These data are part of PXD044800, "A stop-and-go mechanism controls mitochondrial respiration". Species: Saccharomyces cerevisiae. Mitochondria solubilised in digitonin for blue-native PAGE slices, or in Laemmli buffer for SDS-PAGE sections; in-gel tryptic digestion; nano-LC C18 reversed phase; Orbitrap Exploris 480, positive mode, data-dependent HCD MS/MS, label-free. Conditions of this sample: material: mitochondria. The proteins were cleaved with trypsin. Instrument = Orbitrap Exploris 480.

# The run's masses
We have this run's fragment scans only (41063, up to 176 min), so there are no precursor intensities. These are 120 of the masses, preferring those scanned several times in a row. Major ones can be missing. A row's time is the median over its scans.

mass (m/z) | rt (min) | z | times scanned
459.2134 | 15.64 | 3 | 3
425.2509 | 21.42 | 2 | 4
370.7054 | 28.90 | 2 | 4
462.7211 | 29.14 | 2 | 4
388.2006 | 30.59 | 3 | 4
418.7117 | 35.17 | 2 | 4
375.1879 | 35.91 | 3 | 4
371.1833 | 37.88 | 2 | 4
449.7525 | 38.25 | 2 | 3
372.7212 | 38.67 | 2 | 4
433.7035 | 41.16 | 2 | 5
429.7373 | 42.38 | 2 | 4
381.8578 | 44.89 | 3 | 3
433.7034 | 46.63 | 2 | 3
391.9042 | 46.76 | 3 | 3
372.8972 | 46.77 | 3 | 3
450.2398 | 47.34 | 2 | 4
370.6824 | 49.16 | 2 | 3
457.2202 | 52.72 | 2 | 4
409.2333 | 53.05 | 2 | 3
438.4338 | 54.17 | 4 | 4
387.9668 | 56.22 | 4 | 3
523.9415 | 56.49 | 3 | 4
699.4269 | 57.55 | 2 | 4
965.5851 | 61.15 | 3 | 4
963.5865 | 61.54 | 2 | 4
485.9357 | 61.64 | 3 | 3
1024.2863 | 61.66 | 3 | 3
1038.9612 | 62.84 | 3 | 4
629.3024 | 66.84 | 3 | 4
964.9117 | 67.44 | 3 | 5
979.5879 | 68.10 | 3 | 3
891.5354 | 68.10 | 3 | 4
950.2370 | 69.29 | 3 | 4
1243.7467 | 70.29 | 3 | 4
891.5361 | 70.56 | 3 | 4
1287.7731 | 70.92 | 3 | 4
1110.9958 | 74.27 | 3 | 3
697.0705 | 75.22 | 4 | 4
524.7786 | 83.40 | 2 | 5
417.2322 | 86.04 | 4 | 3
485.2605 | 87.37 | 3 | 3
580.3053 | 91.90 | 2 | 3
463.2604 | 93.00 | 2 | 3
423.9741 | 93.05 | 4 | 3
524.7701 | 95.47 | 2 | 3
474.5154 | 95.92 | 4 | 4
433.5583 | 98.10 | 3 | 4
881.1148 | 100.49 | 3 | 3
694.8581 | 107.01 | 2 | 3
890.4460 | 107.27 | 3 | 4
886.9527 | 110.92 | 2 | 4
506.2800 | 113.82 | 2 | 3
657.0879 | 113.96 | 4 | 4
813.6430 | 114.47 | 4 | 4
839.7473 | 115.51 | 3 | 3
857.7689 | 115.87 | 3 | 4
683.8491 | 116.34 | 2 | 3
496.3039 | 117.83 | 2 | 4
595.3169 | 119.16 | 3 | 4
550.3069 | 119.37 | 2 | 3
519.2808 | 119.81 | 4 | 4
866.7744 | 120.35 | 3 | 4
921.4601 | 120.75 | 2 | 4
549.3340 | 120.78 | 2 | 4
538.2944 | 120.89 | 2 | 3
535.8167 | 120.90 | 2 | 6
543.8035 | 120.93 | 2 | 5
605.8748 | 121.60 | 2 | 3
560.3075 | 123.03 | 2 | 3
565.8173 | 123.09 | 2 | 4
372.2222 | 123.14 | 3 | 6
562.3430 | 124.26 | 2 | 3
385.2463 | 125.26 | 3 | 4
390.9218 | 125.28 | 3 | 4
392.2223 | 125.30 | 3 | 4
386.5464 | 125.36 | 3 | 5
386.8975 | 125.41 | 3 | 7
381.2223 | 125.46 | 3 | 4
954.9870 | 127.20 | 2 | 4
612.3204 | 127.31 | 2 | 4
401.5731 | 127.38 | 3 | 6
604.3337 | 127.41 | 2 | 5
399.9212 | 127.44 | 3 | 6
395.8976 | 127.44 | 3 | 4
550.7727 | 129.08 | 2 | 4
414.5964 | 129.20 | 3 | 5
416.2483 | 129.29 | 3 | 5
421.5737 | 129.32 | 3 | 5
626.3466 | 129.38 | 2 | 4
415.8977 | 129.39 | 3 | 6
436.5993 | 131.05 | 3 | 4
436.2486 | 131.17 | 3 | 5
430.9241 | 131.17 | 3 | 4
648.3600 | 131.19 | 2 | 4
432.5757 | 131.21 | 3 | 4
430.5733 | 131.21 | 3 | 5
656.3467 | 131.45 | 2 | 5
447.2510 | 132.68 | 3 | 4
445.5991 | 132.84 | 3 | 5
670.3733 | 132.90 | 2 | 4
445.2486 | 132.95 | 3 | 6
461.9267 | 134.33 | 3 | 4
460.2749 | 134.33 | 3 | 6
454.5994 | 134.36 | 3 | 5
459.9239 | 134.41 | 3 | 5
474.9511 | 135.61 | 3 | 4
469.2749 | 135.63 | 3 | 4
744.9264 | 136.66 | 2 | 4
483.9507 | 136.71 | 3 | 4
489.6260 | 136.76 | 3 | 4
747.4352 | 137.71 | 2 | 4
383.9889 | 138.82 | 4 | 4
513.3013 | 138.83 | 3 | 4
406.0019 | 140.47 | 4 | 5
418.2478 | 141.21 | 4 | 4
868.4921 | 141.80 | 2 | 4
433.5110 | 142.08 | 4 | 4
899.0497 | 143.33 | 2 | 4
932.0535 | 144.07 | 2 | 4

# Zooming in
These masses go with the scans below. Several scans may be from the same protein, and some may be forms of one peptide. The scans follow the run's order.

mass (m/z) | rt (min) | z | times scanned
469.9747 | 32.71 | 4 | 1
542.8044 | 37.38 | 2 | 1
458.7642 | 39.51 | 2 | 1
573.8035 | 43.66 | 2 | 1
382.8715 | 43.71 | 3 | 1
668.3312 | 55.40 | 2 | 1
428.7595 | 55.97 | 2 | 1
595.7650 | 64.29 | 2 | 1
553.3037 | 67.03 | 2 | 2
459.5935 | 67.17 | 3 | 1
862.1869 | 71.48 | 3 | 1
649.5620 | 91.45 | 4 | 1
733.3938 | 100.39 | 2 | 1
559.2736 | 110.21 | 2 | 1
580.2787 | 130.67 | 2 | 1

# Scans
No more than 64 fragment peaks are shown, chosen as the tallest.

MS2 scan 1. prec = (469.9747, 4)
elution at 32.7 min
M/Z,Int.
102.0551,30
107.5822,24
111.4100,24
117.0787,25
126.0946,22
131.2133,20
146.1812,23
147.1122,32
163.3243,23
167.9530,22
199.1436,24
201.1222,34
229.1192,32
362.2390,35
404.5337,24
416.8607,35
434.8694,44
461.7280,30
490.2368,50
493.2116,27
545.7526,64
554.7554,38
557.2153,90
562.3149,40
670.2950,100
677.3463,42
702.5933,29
Call: M[+15.9949]GHSGAIVEGSGTDAESKK
Assignment confidence: very strong, 99%
Source protein: Succinate--CoA ligase [ADP-forming] subunit alpha, mitochondrial (LSC1, P53598)
Interpreted peaks:
- 147.1122: y_1 +K
- 362.2390: y_3 +SK
- 562.3149: y_5 +AE
- 677.3463: y_6 +D
- 461.7280: y_9++ +SGT
- 490.2368: y_10++ +G
- 554.7554: y_11++ +E
- 557.2153: b_6
- 670.2950: b_7 +I
- 545.7526: y_11-H2O++
- 493.2116: b_6-CH4SO
- 201.1222: int VE-CO
- 229.1192: int VE
- 102.0551: imm E

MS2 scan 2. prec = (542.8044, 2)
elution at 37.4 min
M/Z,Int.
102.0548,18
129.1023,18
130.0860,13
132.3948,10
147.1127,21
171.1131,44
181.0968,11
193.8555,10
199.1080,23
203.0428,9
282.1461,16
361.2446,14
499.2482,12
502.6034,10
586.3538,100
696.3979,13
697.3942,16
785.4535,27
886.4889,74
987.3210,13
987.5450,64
Call: PTTAQPQTLK
Assignment confidence: very strong, 99%
Source protein: Isocitrate dehydrogenase [NADP], mitochondrial (IDP1, P21954)
Interpreted peaks:
- 147.1127: y_1 +K
- 361.2446: y_3 +TL
- 586.3538: y_5 +PQ
- 785.4535: y_7 +AQ
- 886.4889: y_8 +T
- 987.5450: y_9 +T
- 199.1080: b_2 +PT
- 499.2482: b_5 +TAQ
- 129.1023: y_1-H2O
- 130.0860: y_1-NH3
- 696.3979: y_6-H2O
- 697.3942: y_6-NH3
- 181.0968: b_2-H2O
- 282.1461: b_3-H2O
- 171.1131: a_2

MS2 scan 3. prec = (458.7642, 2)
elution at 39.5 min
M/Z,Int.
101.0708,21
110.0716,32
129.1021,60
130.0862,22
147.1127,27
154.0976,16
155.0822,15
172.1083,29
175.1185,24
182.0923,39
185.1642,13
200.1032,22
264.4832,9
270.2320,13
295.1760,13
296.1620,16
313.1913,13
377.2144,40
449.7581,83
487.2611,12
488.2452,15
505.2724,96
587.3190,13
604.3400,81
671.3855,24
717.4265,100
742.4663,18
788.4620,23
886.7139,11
Call: QALVQTTR
Assignment confidence: very strong, 99%
Source protein: Peroxisomal membrane protein PEX14 (PEX14, P53112)
Interpreted peaks:
- 175.1185: y_1 +R
- 377.2144: y_3 +TT
- 505.2724: y_4 +Q
- 604.3400: y_5 +V
- 717.4265: y_6 +L
- 788.4620: y_7 +A
- 200.1032: b_2 +QA
- 313.1913: b_3 +L
- 487.2611: y_4-H2O
- 488.2452: y_4-NH3
- 587.3190: y_5-NH3
- 182.0923: b_2-H2O
- 295.1760: b_3-H2O
- 296.1620: b_3-NH3
- 101.0708: a_1
- 172.1083: a_2
- 449.7581: prec-H2O++

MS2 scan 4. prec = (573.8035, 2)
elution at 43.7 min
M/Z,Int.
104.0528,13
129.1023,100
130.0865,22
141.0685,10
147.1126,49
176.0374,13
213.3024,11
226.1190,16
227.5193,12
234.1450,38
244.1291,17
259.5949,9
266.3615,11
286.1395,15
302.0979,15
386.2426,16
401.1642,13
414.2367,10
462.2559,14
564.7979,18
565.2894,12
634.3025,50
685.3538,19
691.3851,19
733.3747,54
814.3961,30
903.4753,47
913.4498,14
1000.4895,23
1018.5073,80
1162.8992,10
Call: KDGIVGDEVSK
Assignment confidence: very strong, 99%
Source protein: Peroxisomal membrane protein PEX14 (PEX14, P53112)
Interpreted peaks:
- 147.1126: y_1 +K
- 234.1450: y_2 +S
- 462.2559: y_4 +EV
- 634.3025: y_6 +GD
- 733.3747: y_7 +V
- 903.4753: y_9 +GI
- 1018.5073: y_10 +D
- 244.1291: b_2 +KD
- 414.2367: b_4 +GI
- 685.3538: b_7 +VGD
- 814.3961: b_8 +E
- 913.4498: b_9 +V
- 1000.4895: b_10 +S
- 129.1023: y_1-H2O
- 130.0865: y_1-NH3
- 226.1190: b_2-H2O
- 386.2426: a_4
- 564.7979: prec-H2O++
- 565.2894: prec-NH3++
- 286.1395: int DGI
- 302.0979: int GDE
- 401.1642: int VGDE

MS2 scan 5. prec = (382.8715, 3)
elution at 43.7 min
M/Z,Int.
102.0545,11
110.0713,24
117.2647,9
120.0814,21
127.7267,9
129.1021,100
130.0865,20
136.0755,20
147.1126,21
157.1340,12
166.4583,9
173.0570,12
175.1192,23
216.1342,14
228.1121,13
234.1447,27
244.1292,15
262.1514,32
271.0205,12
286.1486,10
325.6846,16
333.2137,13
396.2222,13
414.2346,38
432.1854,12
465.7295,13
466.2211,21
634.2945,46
The same neutral mass as scan 4, in a different charge state and at about the same time. Recurring here: scan 4's b_2, b_4, y_1 and y_2.
Call: KDGIVGDEVSK
Assignment confidence: very strong, 99%
Source protein: Peroxisomal membrane protein PEX14 (PEX14, P53112)
Interpreted peaks:
- 147.1126: y_1 +K
- 234.1447: y_2 +S
- 333.2137: y_3 +V
- 244.1292: b_2 +KD
- 414.2346: b_4 +GI
- 129.1021: y_1-H2O
- 130.0865: y_1-NH3
- 396.2222: b_4-H2O
- 216.1342: a_2
- 102.0545: imm E

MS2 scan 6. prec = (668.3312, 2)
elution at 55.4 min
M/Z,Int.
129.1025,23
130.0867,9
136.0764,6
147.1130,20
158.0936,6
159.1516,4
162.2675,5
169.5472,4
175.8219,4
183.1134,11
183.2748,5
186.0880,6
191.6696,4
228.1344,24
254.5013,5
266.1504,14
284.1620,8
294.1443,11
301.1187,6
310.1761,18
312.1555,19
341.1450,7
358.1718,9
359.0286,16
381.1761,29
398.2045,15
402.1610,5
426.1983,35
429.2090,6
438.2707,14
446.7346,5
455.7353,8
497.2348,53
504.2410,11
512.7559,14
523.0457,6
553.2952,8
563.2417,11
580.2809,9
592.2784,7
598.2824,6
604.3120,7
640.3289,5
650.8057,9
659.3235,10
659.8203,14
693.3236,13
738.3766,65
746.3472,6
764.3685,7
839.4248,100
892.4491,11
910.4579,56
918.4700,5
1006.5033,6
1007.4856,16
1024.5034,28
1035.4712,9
Call: [-17.0265]-QSLNATANDKYK
Assignment confidence: very strong, 99%
Source protein: Dihydrolipoyllysine-residue acetyltransferase component of pyruvate dehydrogenase complex, mitochondrial (LAT1, P12695)
Interpreted peaks:
- 147.1130: y_1 +K
- 310.1761: y_2 +Y
- 438.2707: y_3 +K
- 553.2952: y_4 +D
- 738.3766: y_6 +AN
- 839.4248: y_7 +T
- 910.4579: y_8 +A
- 455.7353: y_8++
- 1024.5034: y_9 +N
- 512.7559: y_9++
- 312.1555: b_3 +[-17.0265]-QSL
- 426.1983: b_4 +N
- 497.2348: b_5 +A
- 598.2824: b_6 +T
- 129.1025: y_1-H2O
- 130.0867: y_1-NH3
- 892.4491: y_8-H2O
- 1006.5033: y_9-H2O
- 1007.4856: y_9-NH3
- 504.2410: y_9-NH3++
- 294.1443: b_3-H2O
- 284.1620: a_3
- 398.2045: a_4
- 659.3235: prec-H2O++
- 659.8203: prec-NH3++
- 158.0936: int NA-CO
- 186.0880: int NA
- 228.1344: int LN
- 358.1718: int NDK
- 402.1610: int TAND
- 429.2090: int ANDK
- 136.0764: imm Y

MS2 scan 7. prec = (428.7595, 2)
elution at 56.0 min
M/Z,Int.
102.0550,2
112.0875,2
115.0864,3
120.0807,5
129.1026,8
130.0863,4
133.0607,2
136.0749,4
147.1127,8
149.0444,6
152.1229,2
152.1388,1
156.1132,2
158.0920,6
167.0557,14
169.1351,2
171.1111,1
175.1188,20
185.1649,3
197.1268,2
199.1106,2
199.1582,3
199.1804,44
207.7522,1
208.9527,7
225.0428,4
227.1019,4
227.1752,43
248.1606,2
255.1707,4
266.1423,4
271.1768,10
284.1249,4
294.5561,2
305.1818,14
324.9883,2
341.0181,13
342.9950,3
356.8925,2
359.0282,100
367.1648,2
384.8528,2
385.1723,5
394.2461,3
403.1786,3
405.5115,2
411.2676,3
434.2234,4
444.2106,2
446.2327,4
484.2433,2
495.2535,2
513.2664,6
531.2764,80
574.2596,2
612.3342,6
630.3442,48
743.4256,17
Call: ILVPEGTK
Assignment confidence: very strong, 99%
Source protein: Dihydrolipoyllysine-residue acetyltransferase component of pyruvate dehydrogenase complex, mitochondrial (LAT1, P12695)
Interpreted peaks:
- 147.1127: y_1 +K
- 248.1606: y_2 +T
- 305.1818: y_3 +G
- 434.2234: y_4 +E
- 531.2764: y_5 +P
- 266.1423: y_5++
- 630.3442: y_6 +V
- 743.4256: y_7 +L
- 227.1752: b_2 +IL
- 129.1026: y_1-H2O
- 130.0863: y_1-NH3
- 513.2664: y_5-H2O
- 612.3342: y_6-H2O
- 199.1804: a_2
- 169.1351: int VP-CO
- 197.1268: int VP
- 227.1019: int PE
- 284.1249: int PEG
- 385.1723: int PEGT
- 102.0550: imm E

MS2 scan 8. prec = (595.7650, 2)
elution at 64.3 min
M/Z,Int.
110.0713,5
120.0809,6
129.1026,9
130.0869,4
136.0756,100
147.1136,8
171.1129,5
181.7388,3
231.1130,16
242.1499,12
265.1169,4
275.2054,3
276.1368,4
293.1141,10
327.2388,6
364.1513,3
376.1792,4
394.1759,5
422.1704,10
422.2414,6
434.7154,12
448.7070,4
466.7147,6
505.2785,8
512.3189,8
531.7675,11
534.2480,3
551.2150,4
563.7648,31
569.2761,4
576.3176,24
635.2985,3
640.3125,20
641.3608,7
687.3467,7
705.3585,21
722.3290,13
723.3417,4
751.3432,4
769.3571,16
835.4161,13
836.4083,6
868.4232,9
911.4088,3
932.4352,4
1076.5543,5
Call: [-17.0265]-QFYEAM[+15.9949]M[+15.9949]KK
Assignment confidence: very strong, 99%
Source protein: Holocytochrome-c1 synthase (CYT2, Q00873)
Interpreted peaks:
- 147.1136: y_1 +K
- 275.2054: y_2 +K
- 422.2414: y_3 +M[+15.9949]
- 569.2761: y_4 +M[+15.9949]
- 640.3125: y_5 +A
- 769.3571: y_6 +E
- 932.4352: y_7 +Y
- 466.7147: y_7++
- 422.1704: b_3 +[-17.0265]-QFY
- 551.2150: b_4 +E
- 129.1026: y_1-H2O
- 130.0869: y_1-NH3
- 505.2785: y_4-CH4SO
- 576.3176: y_5-CH4SO
- 705.3585: y_6-CH4SO
- 751.3432: y_6-H2O
- 376.1792: y_6-H2O++
- 868.4232: y_7-CH4SO
- 434.7154: y_7-CH4SO++
- 231.1130: a_2
- 394.1759: a_3
- 563.7648: prec-CH4SO++
- 265.1169: int YE-CO
- 276.1368: int M[+15.9949]K
- 293.1141: int YE
- 364.1513: int YEA
- 120.0809: imm F
- 136.0756: imm Y

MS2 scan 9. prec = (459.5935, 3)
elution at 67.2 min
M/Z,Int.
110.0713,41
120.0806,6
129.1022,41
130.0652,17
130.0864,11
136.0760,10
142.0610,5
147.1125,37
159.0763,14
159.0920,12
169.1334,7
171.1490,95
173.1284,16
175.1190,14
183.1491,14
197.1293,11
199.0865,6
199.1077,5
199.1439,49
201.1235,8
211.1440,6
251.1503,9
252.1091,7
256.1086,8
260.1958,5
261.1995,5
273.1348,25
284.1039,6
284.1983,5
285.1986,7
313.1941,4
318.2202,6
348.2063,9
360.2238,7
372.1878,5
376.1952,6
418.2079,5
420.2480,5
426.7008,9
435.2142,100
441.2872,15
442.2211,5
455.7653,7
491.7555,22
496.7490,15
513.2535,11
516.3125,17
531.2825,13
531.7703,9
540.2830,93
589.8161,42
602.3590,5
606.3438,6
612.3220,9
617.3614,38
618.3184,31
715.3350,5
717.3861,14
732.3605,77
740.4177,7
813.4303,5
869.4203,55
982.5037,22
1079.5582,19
Call: VVVPLHNSINER
Assignment confidence: very strong, 99%
Source protein: Holocytochrome-c1 synthase (CYT2, Q00873)
Interpreted peaks:
- 175.1190: y_1 +R
- 418.2079: y_3 +NE
- 531.2825: y_4 +I
- 618.3184: y_5 +S
- 732.3605: y_6 +N
- 869.4203: y_7 +H
- 435.2142: y_7++
- 982.5037: y_8 +L
- 491.7555: y_8++
- 1079.5582: y_9 +P
- 540.2830: y_9++
- 589.8161: y_10++ +V
- 199.1439: b_2 +VV
- 715.3350: y_6-NH3
- 426.7008: y_7-NH3++
- 531.7703: y_9-NH3++
- 171.1490: a_2
- 169.1334: int VP-CO
- 173.1284: int SI-CO
- 183.1491: int PL-CO
- 197.1293: int VP
- 201.1235: int SI
- 211.1440: int PL
- 251.1503: int LH
- 252.1091: int HN
- 110.0713: imm H
Likely co-fragmented peptide: DAPTKISTLAVKVHGGSR (4+, m/z 460.01): y_4 376.1952, y_5 513.2535, y_6 612.3220, y_7 740.4177

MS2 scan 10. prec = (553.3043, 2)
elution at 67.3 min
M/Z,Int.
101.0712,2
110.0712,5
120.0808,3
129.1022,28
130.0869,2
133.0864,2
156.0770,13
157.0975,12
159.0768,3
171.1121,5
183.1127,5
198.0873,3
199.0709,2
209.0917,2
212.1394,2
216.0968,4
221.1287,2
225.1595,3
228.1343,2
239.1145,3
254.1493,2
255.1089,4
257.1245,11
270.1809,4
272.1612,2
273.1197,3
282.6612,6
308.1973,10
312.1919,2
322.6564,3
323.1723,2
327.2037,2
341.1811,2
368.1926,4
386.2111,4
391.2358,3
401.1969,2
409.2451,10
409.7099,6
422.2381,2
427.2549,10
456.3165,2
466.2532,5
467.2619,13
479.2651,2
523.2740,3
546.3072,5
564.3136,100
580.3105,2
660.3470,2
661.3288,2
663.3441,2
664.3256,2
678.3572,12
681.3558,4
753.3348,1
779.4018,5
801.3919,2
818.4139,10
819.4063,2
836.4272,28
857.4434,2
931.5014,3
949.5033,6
Call: GVIGTNPPITH
Assignment confidence: very strong, 99%
Source protein: Mitochondrial pyruvate carrier 3 (MPC3, P53311)
Interpreted peaks:
- 156.0770: y_1 +H
- 257.1245: y_2 +T
- 467.2619: y_4 +PI
- 564.3136: y_5 +P
- 282.6612: y_5++
- 678.3572: y_6 +N
- 779.4018: y_7 +T
- 836.4272: y_8 +G
- 949.5033: y_9 +I
- 157.0975: b_2 +GV
- 270.1809: b_3 +I
- 327.2037: b_4 +G
- 239.1145: y_2-H2O
- 546.3072: y_5-H2O
- 660.3470: y_6-H2O
- 661.3288: y_6-NH3
- 818.4139: y_8-H2O
- 819.4063: y_8-NH3
- 409.7099: y_8-H2O++
- 931.5014: y_9-H2O
- 466.2532: y_9-H2O++
- 129.1022: a_2
- 159.0768: int GT
- 171.1121: int IG
- 198.0873: int TN-H2O
- 216.0968: int TN
- 254.1493: int IGT-H2O
- 255.1089: int GTN-H2O
- 272.1612: int IGT
- 273.1197: int GTN
- 308.1973: int PPI
- 312.1919: int PIT
- 409.2451: int PPIT
- 422.2381: int NPPI
- 110.0712: imm H

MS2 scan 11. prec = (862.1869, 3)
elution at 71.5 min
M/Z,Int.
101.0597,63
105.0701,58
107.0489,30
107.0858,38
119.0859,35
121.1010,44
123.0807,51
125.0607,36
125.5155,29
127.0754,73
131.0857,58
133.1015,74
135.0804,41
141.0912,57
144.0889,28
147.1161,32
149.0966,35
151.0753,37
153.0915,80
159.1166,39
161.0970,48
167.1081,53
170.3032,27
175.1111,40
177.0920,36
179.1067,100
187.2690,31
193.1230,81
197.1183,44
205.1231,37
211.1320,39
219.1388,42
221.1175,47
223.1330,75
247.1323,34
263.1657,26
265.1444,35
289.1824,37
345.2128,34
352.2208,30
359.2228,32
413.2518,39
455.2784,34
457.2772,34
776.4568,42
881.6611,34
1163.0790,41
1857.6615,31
Call: unassigned

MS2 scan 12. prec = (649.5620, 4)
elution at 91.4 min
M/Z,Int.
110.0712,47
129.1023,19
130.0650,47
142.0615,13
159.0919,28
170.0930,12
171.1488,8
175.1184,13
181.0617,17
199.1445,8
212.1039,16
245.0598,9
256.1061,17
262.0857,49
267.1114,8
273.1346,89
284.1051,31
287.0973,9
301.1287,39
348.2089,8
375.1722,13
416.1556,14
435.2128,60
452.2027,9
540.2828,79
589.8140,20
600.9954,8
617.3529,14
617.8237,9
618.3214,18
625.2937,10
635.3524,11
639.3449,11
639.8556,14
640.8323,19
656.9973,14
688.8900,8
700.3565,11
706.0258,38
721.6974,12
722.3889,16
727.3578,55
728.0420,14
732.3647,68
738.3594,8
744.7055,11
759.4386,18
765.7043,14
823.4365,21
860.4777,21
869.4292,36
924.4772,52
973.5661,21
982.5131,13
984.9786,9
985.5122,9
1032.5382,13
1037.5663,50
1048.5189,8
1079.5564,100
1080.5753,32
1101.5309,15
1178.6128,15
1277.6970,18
Relative to scan 9, this peptide measures about 1218.46 Da heavier. Recurring here: scan 9's y_5, y_6, y_7, y_7++, y_8, y_9, y_9++ and y_10++.
Call: NWDPNSDDM[+15.9949]KVVVPLHNSINER
Assignment confidence: very strong, 99%
Source protein: Holocytochrome-c1 synthase (CYT2, Q00873)
Interpreted peaks:
- 175.1184: y_1 +R
- 618.3214: y_5
- 732.3647: y_6 +N
- 869.4292: y_7 +H
- 435.2128: y_7++
- 982.5131: y_8 +L
- 1079.5564: y_9 +P
- 540.2828: y_9++
- 1178.6128: y_10 +V
- 589.8140: y_10++
- 1277.6970: y_11 +V
- 639.3449: y_11++
- 688.8900: y_12++ +V
- 984.9786: y_17++
- 656.9973: y_17+++
- 727.3578: y_19+++ +PN
- 765.7043: y_20+++ +D
- 301.1287: b_2 +NW
- 416.1556: b_3 +D
- 284.1051: b_2-NH3
- 273.1346: a_2
- 171.1488: int VV-CO
- 199.1445: int VV
- 212.1039: int PN
- 110.0712: imm H
- 159.0919: imm W
Likely co-fragmented peptide: NM[+15.9949]LTTSLM[+15.9949]SIR (2+, m/z 649.83): b_2 262.0857, y_5 635.3524, y_6 722.3889, y_7 823.4365, y_8 924.4772, y_9 1037.5663

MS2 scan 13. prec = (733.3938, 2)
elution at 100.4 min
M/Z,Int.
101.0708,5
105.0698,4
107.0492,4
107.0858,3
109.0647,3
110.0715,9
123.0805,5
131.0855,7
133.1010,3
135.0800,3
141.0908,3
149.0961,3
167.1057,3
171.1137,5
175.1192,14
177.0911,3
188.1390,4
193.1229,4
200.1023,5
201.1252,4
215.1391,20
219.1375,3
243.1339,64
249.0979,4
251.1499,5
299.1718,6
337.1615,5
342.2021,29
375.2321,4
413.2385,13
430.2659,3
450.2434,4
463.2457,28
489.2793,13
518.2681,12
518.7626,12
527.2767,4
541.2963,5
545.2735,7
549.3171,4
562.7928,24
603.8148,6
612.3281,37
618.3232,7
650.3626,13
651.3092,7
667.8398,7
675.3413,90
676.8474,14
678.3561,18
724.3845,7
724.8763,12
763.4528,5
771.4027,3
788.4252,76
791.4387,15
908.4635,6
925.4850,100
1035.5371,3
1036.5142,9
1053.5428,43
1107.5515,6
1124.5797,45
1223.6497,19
Call: EIVGQVFKDFQR
Assignment confidence: weak, 60%
Close rivals: IEVGQVFKDFQR (very weak, 25%)
Source protein: Protein arginine N-methyltransferase HSL7 (HSL7, P38274), if the peptide is right
Interpreted peaks for the first candidate:
- 175.1192: y_1 +R
- 450.2434: y_3 +FQ
- 1124.5797: y_9
- 562.7928: y_9++
- 1223.6497: y_10 +V
- 612.3281: y_10++
- 243.1339: b_2 +EI
- 342.2021: b_3 +V
- 527.2767: b_5 +GQ
- 1107.5515: y_9-NH3
- 603.8148: y_10-NH3++
- 215.1391: a_2
- 724.3845: prec-H2O++
- 724.8763: prec-NH3++
- 101.0708: imm Q

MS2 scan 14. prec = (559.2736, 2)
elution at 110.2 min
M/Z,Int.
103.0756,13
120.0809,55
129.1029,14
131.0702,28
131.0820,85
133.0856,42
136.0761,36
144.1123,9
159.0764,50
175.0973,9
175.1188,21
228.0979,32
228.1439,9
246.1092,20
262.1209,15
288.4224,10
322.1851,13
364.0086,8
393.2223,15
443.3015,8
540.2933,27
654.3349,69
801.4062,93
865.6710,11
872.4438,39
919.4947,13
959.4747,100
Call: SASAFNFAFR
Assignment confidence: very strong, 99%
Source protein: Mitochondrial pyruvate carrier 3 (MPC3, P53311)
Interpreted peaks:
- 175.1188: y_1 +R
- 322.1851: y_2 +F
- 393.2223: y_3 +A
- 540.2933: y_4 +F
- 654.3349: y_5 +N
- 801.4062: y_6 +F
- 872.4438: y_7 +A
- 959.4747: y_8 +S
- 159.0764: b_2 +SA
- 246.1092: b_3 +S
- 228.0979: b_3-H2O
- 131.0820: a_2
- 262.1209: int FN
- 120.0809: imm F

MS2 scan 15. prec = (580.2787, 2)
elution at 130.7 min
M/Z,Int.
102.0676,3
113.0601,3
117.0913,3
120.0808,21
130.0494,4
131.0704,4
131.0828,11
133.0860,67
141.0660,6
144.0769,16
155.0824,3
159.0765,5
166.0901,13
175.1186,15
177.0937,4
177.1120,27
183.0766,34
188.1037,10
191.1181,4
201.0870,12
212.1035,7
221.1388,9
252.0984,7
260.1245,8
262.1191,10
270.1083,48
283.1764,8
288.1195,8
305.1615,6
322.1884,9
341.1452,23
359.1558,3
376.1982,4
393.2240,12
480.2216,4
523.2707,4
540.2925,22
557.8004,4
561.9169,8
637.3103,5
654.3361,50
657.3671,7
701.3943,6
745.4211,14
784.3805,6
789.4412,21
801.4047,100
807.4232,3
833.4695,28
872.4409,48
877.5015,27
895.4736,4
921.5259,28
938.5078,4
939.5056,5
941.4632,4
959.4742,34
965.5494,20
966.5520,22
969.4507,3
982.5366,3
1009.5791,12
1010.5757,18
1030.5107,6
Against scan 14, this peptide measures about 42.01 Da heavier. The peaks in common include scan 14's y_1, y_2, y_3, y_4, y_5, y_6, y_7 and y_8. Shifted by that mass: scan 14's b_2 to 201.0870, b_3 to 288.1195.
Call: [+42.0106]-SASAFNFAFR
Assignment confidence: very strong, 99%
Source protein: Mitochondrial pyruvate carrier 3 (MPC3, P53311)
Interpreted peaks:
- 175.1186: y_1 +R
- 322.1884: y_2 +F
- 393.2240: y_3 +A
- 540.2925: y_4 +F
- 654.3361: y_5 +N
- 801.4047: y_6 +F
- 872.4409: y_7 +A
- 959.4742: y_8 +S
- 1030.5107: y_9 +A
- 130.0494: b_1 +[+42.0106]-S
- 201.0870: b_2 +A
- 288.1195: b_3 +S
- 359.1558: b_4 +A
- 305.1615: y_2-NH3
- 376.1982: y_3-NH3
- 523.2707: y_4-NH3
- 637.3103: y_5-NH3
- 784.3805: y_6-NH3
- 941.4632: y_8-H2O
- 183.0766: b_2-H2O
- 270.1083: b_3-H2O
- 341.1452: b_4-H2O
- 260.1245: a_3
- 131.0828: int AS-CO
- 141.0660: int AS-H2O
- 159.0765: int AS
- 262.1191: int FN
- 480.2216: int AFNF
- 120.0808: imm F

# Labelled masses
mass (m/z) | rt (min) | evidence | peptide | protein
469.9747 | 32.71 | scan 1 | M[+15.9949]GHSGAIVEGSGTDAESKK | LSC1
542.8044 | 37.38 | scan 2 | PTTAQPQTLK | IDP1
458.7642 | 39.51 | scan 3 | QALVQTTR | PEX14
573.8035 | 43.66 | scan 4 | KDGIVGDEVSK | PEX14
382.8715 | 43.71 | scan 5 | KDGIVGDEVSK | PEX14
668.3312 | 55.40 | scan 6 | [-17.0265]-QSLNATANDKYK | LAT1
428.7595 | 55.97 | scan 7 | ILVPEGTK | LAT1
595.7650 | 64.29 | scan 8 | [-17.0265]-QFYEAM[+15.9949]M[+15.9949]KK | CYT2
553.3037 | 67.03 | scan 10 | GVIGTNPPITH | MPC3
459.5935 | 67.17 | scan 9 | VVVPLHNSINER | CYT2
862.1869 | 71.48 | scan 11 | no label | -
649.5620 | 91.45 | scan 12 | NWDPNSDDM[+15.9949]KVVVPLHNSINER | CYT2
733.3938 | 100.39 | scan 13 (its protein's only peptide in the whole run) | EIVGQVFKDFQR (uncertain) | HSL7, if the peptide is right (rests on one peptide)
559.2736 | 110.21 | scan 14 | SASAFNFAFR | MPC3
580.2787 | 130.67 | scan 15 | [+42.0106]-SASAFNFAFR | MPC3

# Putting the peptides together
- Scans 3, 4 and 5: 2 peptides of Peroxisomal membrane protein PEX14 (PEX14, P53112). These scans cover residues 56-66 and 179-186 of its 341 residues.
- Scans 6 and 7: 2 peptides of Dihydrolipoyllysine-residue acetyltransferase component of pyruvate dehydrogenase complex, mitochondrial (LAT1, P12695). These scans cover residues 91-98 and 293-304 of its 482 residues.
- Scans 8, 9 and 12: 3 peptides of Holocytochrome-c1 synthase (CYT2, Q00873). These scans cover residues 85-115 of its 224 residues.
- Scans 10, 14 and 15: 2 peptides of Mitochondrial pyruvate carrier 3 (MPC3, P53311). These scans cover residues 2-11 and 136-146 of its 146 residues.